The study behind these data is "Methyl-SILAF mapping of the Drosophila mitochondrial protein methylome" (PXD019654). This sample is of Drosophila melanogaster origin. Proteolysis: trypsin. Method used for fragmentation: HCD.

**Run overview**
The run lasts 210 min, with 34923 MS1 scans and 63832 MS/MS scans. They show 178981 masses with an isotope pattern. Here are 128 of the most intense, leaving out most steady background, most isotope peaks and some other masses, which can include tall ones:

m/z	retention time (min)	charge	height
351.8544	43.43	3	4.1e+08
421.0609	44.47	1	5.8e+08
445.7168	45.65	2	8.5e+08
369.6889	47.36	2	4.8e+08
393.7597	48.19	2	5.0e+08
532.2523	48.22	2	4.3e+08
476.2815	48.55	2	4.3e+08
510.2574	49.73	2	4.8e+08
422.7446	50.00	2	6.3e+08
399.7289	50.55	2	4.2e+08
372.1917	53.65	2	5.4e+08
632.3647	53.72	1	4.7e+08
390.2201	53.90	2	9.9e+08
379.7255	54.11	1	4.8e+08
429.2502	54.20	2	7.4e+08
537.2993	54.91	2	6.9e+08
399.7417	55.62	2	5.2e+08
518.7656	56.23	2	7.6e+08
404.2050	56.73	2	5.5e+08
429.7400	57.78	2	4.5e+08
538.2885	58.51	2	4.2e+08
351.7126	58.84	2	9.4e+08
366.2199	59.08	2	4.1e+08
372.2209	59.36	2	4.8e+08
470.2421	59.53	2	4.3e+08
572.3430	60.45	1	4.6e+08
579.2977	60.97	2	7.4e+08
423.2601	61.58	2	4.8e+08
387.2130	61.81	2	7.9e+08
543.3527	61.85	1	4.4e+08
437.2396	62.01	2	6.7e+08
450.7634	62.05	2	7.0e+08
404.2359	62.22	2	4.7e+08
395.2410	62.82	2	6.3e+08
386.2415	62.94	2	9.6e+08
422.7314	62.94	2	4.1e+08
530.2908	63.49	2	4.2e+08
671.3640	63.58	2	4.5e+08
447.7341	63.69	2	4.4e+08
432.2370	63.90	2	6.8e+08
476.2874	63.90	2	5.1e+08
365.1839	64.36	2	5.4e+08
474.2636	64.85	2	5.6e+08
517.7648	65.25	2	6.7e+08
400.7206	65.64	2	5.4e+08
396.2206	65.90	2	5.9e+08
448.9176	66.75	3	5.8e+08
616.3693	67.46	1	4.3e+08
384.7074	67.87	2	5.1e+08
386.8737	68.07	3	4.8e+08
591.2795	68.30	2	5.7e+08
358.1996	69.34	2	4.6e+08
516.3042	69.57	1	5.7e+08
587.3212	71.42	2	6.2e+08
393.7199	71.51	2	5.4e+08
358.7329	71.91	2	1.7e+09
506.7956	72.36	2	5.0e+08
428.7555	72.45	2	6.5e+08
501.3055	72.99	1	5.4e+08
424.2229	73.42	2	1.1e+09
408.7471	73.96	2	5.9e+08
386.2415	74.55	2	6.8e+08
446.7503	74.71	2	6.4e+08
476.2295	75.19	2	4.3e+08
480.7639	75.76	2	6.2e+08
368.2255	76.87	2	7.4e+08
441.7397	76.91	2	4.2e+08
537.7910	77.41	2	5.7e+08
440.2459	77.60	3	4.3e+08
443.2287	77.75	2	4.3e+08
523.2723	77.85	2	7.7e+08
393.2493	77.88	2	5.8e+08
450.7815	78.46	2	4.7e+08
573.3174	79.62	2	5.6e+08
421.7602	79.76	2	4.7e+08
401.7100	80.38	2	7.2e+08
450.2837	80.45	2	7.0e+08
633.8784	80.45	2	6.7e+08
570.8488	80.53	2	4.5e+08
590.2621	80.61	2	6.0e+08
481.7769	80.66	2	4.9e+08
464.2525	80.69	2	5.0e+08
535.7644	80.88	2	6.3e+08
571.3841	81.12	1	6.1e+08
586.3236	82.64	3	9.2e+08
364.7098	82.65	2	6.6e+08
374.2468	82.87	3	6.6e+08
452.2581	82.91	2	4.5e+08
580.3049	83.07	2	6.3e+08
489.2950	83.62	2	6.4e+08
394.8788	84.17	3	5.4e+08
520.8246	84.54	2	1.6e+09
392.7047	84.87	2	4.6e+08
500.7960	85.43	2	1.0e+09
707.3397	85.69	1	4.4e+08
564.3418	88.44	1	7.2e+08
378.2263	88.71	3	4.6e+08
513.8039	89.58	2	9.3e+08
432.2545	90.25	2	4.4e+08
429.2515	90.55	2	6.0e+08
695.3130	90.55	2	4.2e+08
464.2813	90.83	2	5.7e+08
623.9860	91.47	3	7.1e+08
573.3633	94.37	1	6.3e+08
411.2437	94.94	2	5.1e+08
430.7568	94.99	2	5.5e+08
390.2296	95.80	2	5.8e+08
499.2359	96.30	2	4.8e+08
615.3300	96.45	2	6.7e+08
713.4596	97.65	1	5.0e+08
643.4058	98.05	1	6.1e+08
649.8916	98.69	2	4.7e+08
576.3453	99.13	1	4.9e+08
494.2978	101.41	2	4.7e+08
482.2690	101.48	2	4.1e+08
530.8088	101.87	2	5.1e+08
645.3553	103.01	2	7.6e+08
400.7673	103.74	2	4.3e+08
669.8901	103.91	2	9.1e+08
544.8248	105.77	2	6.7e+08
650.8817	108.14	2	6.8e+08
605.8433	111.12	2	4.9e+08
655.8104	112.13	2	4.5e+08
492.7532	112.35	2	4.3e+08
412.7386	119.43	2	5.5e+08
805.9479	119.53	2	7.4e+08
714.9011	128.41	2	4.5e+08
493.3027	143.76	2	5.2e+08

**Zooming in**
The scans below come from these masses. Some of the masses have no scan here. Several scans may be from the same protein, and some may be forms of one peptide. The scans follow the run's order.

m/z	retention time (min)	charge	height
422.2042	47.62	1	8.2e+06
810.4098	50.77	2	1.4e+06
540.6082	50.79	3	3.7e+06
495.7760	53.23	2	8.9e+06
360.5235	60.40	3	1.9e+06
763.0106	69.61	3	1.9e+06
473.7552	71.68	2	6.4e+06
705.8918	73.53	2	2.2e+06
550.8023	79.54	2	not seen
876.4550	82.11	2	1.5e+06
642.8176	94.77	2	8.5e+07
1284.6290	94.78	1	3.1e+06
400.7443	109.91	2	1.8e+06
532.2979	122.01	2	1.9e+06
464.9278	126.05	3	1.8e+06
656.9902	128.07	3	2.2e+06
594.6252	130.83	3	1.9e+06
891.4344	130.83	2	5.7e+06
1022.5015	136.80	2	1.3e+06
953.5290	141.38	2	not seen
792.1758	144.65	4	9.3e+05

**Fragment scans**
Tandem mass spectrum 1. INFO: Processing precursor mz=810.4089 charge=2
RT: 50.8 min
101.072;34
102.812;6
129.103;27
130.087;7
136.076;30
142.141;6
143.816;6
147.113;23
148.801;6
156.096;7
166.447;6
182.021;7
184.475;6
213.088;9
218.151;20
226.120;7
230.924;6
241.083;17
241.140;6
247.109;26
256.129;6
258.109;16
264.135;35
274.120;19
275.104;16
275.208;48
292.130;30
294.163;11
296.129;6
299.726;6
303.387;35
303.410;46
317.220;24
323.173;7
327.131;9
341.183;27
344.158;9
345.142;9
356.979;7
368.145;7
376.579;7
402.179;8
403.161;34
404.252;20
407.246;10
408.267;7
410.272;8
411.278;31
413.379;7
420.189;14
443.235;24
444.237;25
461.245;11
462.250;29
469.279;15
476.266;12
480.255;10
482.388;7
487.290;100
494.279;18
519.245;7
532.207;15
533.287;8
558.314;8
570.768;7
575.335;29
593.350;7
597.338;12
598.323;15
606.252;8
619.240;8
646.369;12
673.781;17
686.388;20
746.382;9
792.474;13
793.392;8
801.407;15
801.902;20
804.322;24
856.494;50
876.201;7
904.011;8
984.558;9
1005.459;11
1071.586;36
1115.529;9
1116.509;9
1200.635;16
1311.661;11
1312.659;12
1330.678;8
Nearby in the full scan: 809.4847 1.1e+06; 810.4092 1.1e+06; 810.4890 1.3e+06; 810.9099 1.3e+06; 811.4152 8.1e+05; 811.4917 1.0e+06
Peak labels: {"a1": 101.072, "y1-H2O": 129.103, "y1-NH3": 130.087, "imm(Y)": 136.076, "y1": 147.113, "int. PD": 213.088, "int. QP": 226.120, "int. QE": 258.109, "a2": 264.135, "b2-H2O": 274.120, "b2-NH3": 275.104, "y2": 275.208, "b2": 292.130, "int. QES-H2O": 327.131, "int. PDK": 341.183, "int. QES": 345.142, "b3-H2O": 402.179, "b3-NH3": 403.161, "b3": 420.189, "y4-H2O": 469.279, "y4": 487.290, "b4-NH3": 532.207, "y5-H2O": 597.338, "y5-NH3": 598.323, "b5-NH3": 619.240, "y6": 686.388, "y13++": 746.382, "precursor-H2O++": 801.407, "precursor-NH3++": 801.902, "b7-NH3": 804.322, "y8": 856.494, "y9": 984.558, "b9": 1005.459, "y10": 1071.586, "b10-H2O": 1115.529, "b10-NH3": 1116.509, "y11": 1200.635, "y12-NH3": 1311.661, "y12-NH3 M+1": 1312.659}
First choice: QYQESQGLAQPDKK (prob. 99%)

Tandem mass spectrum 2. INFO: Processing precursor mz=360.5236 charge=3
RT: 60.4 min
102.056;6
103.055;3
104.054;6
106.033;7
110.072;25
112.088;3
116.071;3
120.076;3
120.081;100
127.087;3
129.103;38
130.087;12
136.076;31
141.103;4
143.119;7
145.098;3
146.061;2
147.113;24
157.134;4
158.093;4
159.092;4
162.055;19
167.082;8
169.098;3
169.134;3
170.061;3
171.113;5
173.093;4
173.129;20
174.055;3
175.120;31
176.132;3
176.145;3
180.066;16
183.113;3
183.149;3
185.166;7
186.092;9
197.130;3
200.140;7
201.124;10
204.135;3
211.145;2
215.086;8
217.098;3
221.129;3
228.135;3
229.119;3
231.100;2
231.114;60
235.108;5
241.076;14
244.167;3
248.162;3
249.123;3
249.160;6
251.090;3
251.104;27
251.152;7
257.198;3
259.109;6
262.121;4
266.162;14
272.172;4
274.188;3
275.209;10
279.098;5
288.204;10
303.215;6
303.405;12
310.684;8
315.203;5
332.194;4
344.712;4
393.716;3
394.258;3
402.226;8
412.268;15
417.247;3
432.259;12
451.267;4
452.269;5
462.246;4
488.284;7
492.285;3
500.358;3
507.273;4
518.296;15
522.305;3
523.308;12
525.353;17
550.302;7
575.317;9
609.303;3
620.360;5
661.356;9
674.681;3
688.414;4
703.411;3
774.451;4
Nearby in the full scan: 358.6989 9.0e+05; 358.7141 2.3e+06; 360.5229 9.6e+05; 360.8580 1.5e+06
Peak labels: {"a1": 102.056, "imm(H)": 110.072, "imm(F)": 120.081, "y1-H2O": 129.103, "y1-NH3": 130.087, "imm(Y)": 136.076, "y1": 147.113, "a2": 249.123, "y2-H2O": 257.198, "b2-H2O": 259.109, "y2": 275.209, "y5++": 344.712, "y6-NH3++": 393.716, "y3-H2O": 394.258, "y6++": 402.226, "y3": 412.268, "y4": 525.353, "y5": 688.414}
First choice: EFDYLHKK (prob. 98%)

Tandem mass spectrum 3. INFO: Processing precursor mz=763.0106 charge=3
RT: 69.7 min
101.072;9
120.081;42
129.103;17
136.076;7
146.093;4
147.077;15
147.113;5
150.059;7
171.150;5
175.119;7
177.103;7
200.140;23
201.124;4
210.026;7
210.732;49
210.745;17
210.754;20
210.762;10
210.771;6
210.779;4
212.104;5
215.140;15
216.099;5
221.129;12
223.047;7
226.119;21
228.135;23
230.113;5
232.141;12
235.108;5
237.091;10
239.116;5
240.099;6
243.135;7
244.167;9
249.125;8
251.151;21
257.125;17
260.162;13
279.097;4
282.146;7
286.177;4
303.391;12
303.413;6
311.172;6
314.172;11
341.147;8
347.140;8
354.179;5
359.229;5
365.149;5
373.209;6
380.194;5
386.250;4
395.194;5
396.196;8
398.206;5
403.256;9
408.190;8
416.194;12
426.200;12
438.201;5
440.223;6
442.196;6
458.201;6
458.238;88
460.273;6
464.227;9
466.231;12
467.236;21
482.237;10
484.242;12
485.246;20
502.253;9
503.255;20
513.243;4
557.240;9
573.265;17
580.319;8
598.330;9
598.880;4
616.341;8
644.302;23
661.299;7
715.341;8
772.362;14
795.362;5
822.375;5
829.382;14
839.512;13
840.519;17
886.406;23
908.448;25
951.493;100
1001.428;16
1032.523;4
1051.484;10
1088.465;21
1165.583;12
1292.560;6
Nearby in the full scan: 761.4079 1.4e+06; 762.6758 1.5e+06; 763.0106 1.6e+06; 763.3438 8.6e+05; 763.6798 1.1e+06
Peak labels: no ion series assigned
First choice: unidentified

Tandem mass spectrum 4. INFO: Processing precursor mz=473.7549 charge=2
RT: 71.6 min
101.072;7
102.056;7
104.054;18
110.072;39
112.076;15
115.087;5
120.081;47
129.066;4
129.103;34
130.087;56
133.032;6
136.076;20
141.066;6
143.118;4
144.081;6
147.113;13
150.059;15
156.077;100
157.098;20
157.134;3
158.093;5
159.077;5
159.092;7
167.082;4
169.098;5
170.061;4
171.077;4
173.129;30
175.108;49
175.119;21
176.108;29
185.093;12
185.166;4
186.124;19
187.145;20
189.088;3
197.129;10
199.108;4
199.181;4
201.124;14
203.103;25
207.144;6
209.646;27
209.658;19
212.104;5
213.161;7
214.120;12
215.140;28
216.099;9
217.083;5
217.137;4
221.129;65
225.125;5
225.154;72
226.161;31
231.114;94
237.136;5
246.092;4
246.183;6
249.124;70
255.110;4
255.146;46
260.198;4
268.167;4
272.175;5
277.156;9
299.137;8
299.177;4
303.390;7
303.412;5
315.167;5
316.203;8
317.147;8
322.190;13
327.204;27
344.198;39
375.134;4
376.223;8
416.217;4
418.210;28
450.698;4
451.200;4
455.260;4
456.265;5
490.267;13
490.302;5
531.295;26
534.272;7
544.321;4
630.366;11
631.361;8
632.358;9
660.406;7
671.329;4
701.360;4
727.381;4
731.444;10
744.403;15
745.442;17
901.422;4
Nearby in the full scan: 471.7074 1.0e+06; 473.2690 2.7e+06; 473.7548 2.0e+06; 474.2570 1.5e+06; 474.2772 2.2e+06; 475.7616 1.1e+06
Peak labels: {"imm(H)": 110.072, "imm(Y)": 136.076, "y1": 156.077, "a2": 175.108, "b2-H2O": 185.093, "b2": 203.103, "y2-H2O": 237.136, "y2": 255.146, "b3-H2O": 299.137, "int. TNV": 315.167, "b3": 317.147, "int. NVL": 327.204, "int. VLY": 376.223, "b4": 416.217, "y3": 418.210, "int. NVLY": 490.267, "y4": 531.295, "y5": 630.366, "y6-NH3": 727.381, "y6": 744.403}
First choice: TTNVLYVH (prob. 99%)

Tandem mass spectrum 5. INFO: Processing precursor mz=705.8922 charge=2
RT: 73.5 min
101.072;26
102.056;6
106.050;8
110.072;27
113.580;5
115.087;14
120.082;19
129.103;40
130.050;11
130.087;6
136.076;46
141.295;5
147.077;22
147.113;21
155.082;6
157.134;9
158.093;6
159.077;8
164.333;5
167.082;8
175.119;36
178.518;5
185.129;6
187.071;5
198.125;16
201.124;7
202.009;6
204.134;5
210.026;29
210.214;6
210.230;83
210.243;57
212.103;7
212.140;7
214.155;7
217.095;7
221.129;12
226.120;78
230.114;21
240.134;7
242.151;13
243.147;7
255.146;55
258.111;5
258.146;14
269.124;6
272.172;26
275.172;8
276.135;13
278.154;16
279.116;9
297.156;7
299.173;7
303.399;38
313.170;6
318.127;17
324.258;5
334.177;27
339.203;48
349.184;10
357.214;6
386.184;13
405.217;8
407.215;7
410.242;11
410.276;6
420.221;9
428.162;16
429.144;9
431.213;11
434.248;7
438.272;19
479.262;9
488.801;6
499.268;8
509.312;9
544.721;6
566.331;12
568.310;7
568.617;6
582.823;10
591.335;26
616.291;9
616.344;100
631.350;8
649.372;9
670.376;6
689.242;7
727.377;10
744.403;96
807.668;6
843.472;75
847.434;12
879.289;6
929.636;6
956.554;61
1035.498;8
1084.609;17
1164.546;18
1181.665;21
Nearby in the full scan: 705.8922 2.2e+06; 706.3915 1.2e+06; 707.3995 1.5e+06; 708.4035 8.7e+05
Peak labels: {"imm(Q)": 101.072, "y1-NH3": 158.093, "b2": 159.077, "y1": 175.119, "b3-H2O": 212.103, "b3": 230.114, "int. VAS-H2O": 240.134, "int. VAS": 258.146, "int. APQ": 297.156, "int. PQL": 339.203, "y3": 349.184, "int. APQL": 410.242, "y4": 420.221, "int. PQLV": 438.272, "int. PQLVQ": 566.331, "b6": 568.310, "y11-NH3++": 582.823, "y11++": 591.335, "y6": 616.344, "b7-H2O": 649.372, "y13++": 670.376, "y7-NH3": 727.377, "y7": 744.403, "y8": 843.472, "y9": 956.554, "y10": 1084.609, "y11": 1181.665}
First choice: ASAPQLVQPVASSR (prob. 99%)

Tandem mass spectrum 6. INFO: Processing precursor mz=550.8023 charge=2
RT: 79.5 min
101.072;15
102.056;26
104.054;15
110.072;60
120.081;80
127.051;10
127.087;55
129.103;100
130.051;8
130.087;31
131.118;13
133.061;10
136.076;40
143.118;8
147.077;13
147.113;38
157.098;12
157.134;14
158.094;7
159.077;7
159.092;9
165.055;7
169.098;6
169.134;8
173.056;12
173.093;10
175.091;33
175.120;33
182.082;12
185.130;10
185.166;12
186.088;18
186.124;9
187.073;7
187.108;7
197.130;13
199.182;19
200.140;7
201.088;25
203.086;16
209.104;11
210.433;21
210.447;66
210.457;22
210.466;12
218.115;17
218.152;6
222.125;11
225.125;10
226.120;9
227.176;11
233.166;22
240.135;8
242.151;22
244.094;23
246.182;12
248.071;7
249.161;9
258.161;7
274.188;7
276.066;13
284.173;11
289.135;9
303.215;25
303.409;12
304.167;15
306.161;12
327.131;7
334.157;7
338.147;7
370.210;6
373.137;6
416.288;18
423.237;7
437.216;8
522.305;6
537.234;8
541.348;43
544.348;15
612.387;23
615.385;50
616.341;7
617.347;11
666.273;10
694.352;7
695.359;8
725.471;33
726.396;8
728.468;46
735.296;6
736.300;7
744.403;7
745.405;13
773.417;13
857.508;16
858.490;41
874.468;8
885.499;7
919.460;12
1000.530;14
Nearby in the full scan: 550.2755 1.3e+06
Peak labels: {"imm(Q)": 101.072, "imm(E)": 102.056, "y1-H2O": 129.103, "y1-NH3": 130.087, "y1": 147.113, "b2": 173.056, "b3": 244.094, "y2": 246.182, "b4": 373.137, "y4": 416.288, "y5": 544.348, "y6": 615.385, "y7": 728.468, "y8": 857.508}
First choice: GDAELAQGLVK (prob. 99%)

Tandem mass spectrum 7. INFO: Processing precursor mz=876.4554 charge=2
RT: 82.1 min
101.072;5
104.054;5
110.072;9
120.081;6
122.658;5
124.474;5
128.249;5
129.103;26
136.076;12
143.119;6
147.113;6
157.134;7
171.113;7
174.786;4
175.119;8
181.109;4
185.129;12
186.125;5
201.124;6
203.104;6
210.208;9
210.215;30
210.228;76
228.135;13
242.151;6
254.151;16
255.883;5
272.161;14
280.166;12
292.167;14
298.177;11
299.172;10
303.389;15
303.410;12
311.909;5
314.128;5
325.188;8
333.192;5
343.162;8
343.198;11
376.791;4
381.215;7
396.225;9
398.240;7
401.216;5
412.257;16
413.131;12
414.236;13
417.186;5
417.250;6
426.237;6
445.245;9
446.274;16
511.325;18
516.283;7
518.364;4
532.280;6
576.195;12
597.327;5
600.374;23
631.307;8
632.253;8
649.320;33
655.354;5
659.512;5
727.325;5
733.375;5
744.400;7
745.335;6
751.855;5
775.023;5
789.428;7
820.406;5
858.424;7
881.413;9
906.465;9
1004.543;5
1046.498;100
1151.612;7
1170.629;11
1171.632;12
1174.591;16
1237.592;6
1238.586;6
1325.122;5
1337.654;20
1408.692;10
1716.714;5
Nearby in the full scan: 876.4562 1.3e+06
Peak labels: {"imm(Y)": 136.076, "y1": 175.119, "b3-H2O": 254.151, "b3": 272.161, "b4-H2O": 325.188, "b4": 343.198, "b5-H2O": 396.225, "b5": 414.236, "y4": 446.274, "y7": 820.406, "y9": 1046.498, "y10": 1174.591, "y11": 1337.654, "y12": 1408.692}
First choice: ASLAAYKPEC[Carbamidomethyl]VDAVTR with an M+1 precursor (prob. 90%)

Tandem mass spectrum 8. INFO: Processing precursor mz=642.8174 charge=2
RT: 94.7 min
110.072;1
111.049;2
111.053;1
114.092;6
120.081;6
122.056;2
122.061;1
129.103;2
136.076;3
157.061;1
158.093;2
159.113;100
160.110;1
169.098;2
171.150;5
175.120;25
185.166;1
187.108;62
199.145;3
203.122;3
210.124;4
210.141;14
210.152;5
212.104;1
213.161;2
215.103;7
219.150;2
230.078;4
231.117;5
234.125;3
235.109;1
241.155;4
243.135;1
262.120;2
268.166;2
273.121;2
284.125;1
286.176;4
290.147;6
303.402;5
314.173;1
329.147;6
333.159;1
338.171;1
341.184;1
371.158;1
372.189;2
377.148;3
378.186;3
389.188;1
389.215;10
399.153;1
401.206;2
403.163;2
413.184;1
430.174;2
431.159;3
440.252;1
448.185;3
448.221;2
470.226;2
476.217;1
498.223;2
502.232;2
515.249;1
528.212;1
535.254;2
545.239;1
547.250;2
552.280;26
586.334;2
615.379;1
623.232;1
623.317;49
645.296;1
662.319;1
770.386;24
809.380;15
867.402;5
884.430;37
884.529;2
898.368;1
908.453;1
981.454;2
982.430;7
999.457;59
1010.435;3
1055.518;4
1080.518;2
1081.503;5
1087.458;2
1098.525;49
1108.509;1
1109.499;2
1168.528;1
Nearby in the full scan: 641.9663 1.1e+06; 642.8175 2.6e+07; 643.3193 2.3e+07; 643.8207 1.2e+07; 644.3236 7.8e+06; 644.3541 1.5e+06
Peak labels: {"imm(F)": 120.081, "imm(Y)": 136.076, "y1-NH3": 158.093, "a2": 159.113, "b2-H2O": 169.098, "int. VV-CO": 171.150, "y1": 175.120, "b2": 187.108, "int. VV": 199.145, "int. VD": 215.103, "int. DN": 230.078, "int. NF-CO": 234.125, "int. AY": 235.109, "int. NF": 262.120, "b3-H2O": 268.166, "y2-NH3": 273.121, "b3": 286.176, "y2": 290.147, "int. VVD": 314.173, "int. VDN": 329.147, "int. NFA": 333.159, "y3-NH3": 372.189, "int. DNF": 377.148, "y3": 389.215, "b4": 401.206, "int. DNFA": 448.185, "int. VDNF": 476.217, "b5-NH3": 498.223, "b5": 515.249, "y4-NH3": 535.254, "y4": 552.280, "y5": 623.317, "b6-NH3": 645.296, "b6": 662.319, "y6": 770.386, "y7-NH3": 867.402, "y7": 884.430, "y8-H2O": 981.454, "y8-NH3": 982.430, "y8": 999.457, "y9-H2O": 1080.518, "y9-NH3": 1081.503, "y9": 1098.525}
First choice: SVVDNFAYVDR (prob. 99%)

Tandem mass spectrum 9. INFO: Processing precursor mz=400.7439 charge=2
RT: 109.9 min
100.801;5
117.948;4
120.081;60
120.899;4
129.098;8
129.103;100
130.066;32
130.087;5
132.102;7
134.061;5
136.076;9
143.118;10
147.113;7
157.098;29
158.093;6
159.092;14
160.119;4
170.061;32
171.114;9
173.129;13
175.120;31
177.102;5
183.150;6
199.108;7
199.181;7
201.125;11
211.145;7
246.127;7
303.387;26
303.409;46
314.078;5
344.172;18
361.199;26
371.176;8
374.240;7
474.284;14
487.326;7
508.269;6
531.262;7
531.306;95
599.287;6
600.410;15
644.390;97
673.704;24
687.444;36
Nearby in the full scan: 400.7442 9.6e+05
Peak labels: {"a2": 129.103, "int. LG-CO": 143.118, "b2": 157.098, "y1-NH3": 158.093, "imm(W)": 159.092, "int. LG": 171.114, "y1": 175.120, "y2-NH3": 344.172, "y2": 361.199, "y3": 474.284, "y4": 531.306, "y5": 644.390}
First choice: GVLGLWR (prob. 99%)

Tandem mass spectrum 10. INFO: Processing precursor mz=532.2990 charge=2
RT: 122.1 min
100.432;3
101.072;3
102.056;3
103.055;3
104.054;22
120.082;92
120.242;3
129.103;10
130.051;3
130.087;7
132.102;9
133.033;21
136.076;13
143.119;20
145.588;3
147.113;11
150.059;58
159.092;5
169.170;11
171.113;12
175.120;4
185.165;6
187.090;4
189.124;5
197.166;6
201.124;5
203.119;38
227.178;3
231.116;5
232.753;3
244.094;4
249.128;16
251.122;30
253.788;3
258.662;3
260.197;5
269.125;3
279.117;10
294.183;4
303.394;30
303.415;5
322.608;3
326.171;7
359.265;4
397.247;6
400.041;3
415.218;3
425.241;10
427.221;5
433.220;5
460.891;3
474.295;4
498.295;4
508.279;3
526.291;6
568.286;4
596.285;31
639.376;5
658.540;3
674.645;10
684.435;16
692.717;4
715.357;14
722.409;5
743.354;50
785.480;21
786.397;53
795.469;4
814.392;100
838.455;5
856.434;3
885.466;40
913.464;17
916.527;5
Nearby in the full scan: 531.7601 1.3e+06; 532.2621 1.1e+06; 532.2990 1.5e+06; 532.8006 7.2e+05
Peak labels: {"imm(M)": 104.054, "imm(F)": 120.082, "y1-H2O": 129.103, "y1-NH3": 130.087, "y1": 147.113, "a2": 251.122, "y2": 260.197, "b2": 279.117, "int. PLD": 326.171, "y3": 359.265, "int. PLDV": 425.241, "int. TPLD": 427.221, "y4": 474.295, "y6": 684.435, "y7": 785.480, "b7-H2O": 786.397, "y8": 916.527}
First choice: FMTPLDVIK (prob. 99%)

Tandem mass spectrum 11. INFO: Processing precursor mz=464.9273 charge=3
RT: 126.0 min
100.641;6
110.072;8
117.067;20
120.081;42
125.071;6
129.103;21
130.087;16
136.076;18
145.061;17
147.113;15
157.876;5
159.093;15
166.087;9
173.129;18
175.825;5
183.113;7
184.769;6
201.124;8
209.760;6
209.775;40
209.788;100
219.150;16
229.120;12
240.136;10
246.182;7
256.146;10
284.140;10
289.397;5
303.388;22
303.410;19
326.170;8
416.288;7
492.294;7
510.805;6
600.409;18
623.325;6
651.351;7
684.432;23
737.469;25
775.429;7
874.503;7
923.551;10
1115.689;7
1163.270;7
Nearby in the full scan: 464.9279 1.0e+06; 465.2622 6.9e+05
Peak labels: {"imm(H)": 110.072, "a2": 117.067, "y1-H2O": 129.103, "y1-NH3": 130.087, "b2": 145.061, "y1": 147.113, "imm(W)": 159.093, "b3-H2O": 240.136, "y2": 246.182, "int. IDP": 326.170, "y4": 416.288, "y9++": 510.805, "y6": 600.409, "y7": 737.469, "y8": 923.551}
First choice: GSIDPWHALGLVK (prob. 99%)

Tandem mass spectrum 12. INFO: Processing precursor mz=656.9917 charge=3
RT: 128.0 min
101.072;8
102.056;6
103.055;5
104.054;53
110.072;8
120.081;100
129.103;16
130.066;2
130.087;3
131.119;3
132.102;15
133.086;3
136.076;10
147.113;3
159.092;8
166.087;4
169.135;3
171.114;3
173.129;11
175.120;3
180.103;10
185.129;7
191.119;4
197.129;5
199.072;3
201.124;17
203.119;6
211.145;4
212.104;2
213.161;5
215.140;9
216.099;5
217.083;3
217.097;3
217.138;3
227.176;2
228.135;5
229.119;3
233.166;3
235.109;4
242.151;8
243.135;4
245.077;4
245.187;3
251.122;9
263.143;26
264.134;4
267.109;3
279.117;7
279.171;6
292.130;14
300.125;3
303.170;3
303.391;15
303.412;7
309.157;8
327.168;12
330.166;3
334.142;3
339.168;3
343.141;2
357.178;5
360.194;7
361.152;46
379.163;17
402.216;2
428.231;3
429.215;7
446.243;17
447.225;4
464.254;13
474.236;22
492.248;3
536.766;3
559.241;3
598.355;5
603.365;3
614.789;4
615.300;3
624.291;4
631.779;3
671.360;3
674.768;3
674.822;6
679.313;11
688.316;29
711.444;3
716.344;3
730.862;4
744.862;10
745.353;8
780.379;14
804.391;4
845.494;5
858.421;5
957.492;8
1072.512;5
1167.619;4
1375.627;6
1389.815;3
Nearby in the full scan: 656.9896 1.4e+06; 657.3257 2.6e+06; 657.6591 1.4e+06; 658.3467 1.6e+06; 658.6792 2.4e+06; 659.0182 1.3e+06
Peak labels: {"imm(Q)": 101.072, "imm(E)": 102.056, "imm(M)": 104.054, "imm(H)": 110.072, "imm(F)": 120.081, "y1": 132.102, "b2": 242.151, "y2": 263.143, "int. SEL": 330.166, "b3-H2O": 339.168, "b3": 357.178, "b10++": 536.766, "b12-H2O++": 614.789, "b13-H2O++": 679.313, "b13++": 688.316, "b14++": 744.862, "b15++": 780.379, "b8": 858.421, "b9": 957.492, "b10": 1072.512, "b13": 1375.627}
First choice: LQDGGHHIVDSSELAFML (prob. 99%)

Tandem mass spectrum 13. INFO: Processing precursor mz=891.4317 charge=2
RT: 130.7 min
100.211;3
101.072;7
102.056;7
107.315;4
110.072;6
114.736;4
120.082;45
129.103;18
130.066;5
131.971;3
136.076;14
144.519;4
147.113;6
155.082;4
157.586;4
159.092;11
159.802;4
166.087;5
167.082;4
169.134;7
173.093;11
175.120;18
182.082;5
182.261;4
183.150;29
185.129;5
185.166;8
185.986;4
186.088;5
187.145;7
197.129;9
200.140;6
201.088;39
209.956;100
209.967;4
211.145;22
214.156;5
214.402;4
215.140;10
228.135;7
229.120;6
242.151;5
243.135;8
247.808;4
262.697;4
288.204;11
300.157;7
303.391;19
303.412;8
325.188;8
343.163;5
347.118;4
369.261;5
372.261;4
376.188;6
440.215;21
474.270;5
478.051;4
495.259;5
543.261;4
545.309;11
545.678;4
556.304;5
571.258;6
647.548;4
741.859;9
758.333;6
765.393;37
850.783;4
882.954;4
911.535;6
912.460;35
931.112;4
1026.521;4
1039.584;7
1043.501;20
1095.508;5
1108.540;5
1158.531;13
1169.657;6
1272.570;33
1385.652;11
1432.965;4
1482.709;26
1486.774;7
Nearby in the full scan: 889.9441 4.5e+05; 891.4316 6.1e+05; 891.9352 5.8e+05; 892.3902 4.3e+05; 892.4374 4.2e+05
Peak labels: {"imm(E)": 102.056, "imm(F)": 120.082, "imm(Y)": 136.076, "a2": 173.093, "y1": 175.120, "b2": 201.088, "y2": 288.204, "b3": 300.157, "int. PLN": 325.188, "int. LND": 343.163, "int. PLND": 440.215, "y4": 474.270, "y5": 545.309, "y10-NH3++": 571.258, "y13++": 741.859, "y7": 765.393, "y8": 912.460, "y9": 1043.501, "y10": 1158.531, "y11": 1272.570, "y12": 1385.652, "y13": 1482.709}
First choice: AEVPLNDMFGYAGELR (prob. 99%)

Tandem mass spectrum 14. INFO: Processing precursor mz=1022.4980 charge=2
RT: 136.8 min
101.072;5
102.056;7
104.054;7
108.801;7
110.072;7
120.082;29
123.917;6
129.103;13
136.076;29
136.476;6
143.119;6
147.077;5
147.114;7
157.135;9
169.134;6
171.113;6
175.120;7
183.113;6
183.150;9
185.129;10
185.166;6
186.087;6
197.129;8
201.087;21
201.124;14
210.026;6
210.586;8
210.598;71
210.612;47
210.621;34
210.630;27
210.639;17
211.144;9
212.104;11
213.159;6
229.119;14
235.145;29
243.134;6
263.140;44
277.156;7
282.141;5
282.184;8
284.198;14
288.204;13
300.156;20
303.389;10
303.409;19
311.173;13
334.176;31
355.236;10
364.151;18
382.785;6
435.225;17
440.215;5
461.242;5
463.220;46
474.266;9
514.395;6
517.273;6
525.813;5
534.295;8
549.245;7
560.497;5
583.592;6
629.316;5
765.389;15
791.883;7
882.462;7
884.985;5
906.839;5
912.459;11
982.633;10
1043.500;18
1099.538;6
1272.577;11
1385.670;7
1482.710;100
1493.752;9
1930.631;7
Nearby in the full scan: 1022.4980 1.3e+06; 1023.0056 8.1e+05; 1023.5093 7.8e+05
Compared with scan 13, the neutral mass is about 262.13 Da heavier. Recurring here: scan 13's y2, y4, y7, y8, y9, y11, y12 and y13. Moved by the same mass: scan 13's b2 to 463.220 (b4 here).
Peak labels: {"imm(E)": 102.056, "imm(M)": 104.054, "imm(F)": 120.082, "imm(Y)": 136.076, "y1": 175.120, "a2": 235.145, "b2": 263.140, "y2": 288.204, "int. AEV": 300.156, "b3": 334.176, "int. YAE": 364.151, "a4": 435.225, "int. PLND": 440.215, "b4": 463.220, "y4": 474.266, "y7": 765.389, "y8": 912.459, "y9": 1043.500, "y11": 1272.577, "y12": 1385.670, "y13": 1482.710}
First choice: VYAEVPLNDMFGYAGELR (prob. 99%)

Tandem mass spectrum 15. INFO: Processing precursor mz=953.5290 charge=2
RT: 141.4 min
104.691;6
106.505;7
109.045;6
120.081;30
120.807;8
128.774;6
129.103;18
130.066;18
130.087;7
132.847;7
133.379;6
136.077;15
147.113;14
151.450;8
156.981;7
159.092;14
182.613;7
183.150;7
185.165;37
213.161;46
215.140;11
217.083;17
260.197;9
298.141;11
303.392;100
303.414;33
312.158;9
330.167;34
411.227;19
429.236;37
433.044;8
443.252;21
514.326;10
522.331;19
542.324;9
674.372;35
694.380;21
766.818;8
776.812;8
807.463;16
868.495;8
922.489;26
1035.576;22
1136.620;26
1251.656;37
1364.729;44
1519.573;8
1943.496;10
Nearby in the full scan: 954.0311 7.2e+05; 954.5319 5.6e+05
Peak labels: {"y1-H2O": 129.103, "y1-NH3": 130.087, "imm(Y)": 136.077, "y1": 147.113, "a2": 185.165, "b2": 213.161, "int. TL": 215.140, "int. SE": 217.083, "y2": 260.197, "int. SEI-H2O": 312.158, "int. SEI": 330.167, "b4-H2O": 411.227, "b4": 429.236, "int. SEIL": 443.252, "a5": 514.326, "y4": 522.331, "b5": 542.324, "y6": 694.380, "y7": 807.463, "y8": 922.489, "y9": 1035.576, "y10": 1136.620, "y11": 1251.656, "y12": 1364.729}
First choice: IVSEILDTLDIGDYVIK (prob. 99%)

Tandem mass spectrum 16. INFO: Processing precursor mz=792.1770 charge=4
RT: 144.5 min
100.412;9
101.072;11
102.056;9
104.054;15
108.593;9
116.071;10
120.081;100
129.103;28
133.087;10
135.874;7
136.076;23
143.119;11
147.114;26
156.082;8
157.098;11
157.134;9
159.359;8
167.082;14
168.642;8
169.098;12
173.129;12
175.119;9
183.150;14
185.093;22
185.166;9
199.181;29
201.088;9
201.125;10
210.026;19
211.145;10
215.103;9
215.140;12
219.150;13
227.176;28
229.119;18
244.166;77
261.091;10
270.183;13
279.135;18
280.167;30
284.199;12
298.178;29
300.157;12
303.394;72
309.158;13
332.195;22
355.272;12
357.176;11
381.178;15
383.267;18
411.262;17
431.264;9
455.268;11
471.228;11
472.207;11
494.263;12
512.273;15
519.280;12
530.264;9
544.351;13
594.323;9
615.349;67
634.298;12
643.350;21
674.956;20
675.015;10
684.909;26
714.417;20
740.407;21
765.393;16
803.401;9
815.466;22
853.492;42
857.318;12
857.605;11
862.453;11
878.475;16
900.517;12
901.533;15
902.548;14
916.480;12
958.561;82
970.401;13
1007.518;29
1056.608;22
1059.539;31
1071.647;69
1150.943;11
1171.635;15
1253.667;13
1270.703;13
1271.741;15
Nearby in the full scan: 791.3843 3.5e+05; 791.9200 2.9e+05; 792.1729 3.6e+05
Peak labels: {"imm(Q)": 101.072, "imm(E)": 102.056, "imm(M)": 104.054, "imm(F)": 120.081, "y1-H2O": 129.103, "y1": 147.114, "a2": 199.181, "b2": 227.176, "y2": 244.166, "int. IGV": 270.183, "b3": 284.199, "int. PPN": 309.158, "a4": 355.272, "b4": 383.267, "int. MEPL": 471.228, "y6": 615.349, "b6": 643.350, "y7": 714.417, "b7": 740.407, "y14-H2O++": 765.393, "y8": 815.466, "b8": 853.492, "y10": 1059.539}
First choice: IIGVMEPLPPNQNTLLEFVDETVGTNVPK with an M+1 precursor (prob. 85%)

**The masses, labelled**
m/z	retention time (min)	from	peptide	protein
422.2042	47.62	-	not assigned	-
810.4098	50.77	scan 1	QYQESQGLAQPDKK	mEFG1
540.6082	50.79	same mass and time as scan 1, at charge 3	QYQESQGLAQPDKK	mEFG1
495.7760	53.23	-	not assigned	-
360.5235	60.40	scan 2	EFDYLHKK	mEFG1
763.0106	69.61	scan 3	not assigned	-
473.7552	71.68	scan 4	TTNVLYVH	Serine protease K12H4.7 (Q9VS02)
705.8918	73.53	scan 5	ASAPQLVQPVASSR	fon
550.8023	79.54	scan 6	GDAELAQGLVK	HisRS
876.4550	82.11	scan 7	ASLAAYKPEC[Carbamidomethyl]VDAVTR with an M+1 precursor	Serine protease K12H4.7 (Q9VS02)
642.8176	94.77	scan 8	SVVDNFAYVDR	RH26422p (Q8SXF6)
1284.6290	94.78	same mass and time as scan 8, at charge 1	SVVDNFAYVDR	RH26422p (Q8SXF6)
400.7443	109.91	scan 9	GVLGLWR	Shawn
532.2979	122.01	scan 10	FMTPLDVIK	Shawn
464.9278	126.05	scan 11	GSIDPWHALGLVK	Serine protease K12H4.7 (Q9VS02)
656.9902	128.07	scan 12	LQDGGHHIVDSSELAFML	mEFG1
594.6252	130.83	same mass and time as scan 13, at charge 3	AEVPLNDMFGYAGELR	mEFG1
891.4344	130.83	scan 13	AEVPLNDMFGYAGELR	mEFG1
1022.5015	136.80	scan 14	VYAEVPLNDMFGYAGELR	mEFG1
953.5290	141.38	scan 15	IVSEILDTLDIGDYVIK	HisRS
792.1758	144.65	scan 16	IIGVMEPLPPNQNTLLEFVDETVGTNVPK with an M+1 precursor	mEFG1

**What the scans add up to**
- Scans 1, 2, 12, 13, 14 and 16: 6 peptides of Elongation factor G, mitochondrial (mEFG1, Q9VM33). These scans cover residues 528-535, 546-574, 605-622, 681-698 and 728-741 of its 745 residues.
- Scans 4, 7 and 11: 3 peptides of Serine protease K12H4.7 (Dmel\CG9953, Q9VS02). These scans cover residues 225-240 and 434-454 of its 508 residues.
- Scans 6 and 15: 2 peptides of histidine--tRNA ligase (HisRS, Q8IQX8). These scans cover residues 239-255 and 525-535 of its 564 residues.
- Scans 9 and 10: 2 peptides of Solute carrier family 25 protein Shawn (Shawn, Q9VWG0). These scans cover residues 56-64 and 231-237 of its 387 residues.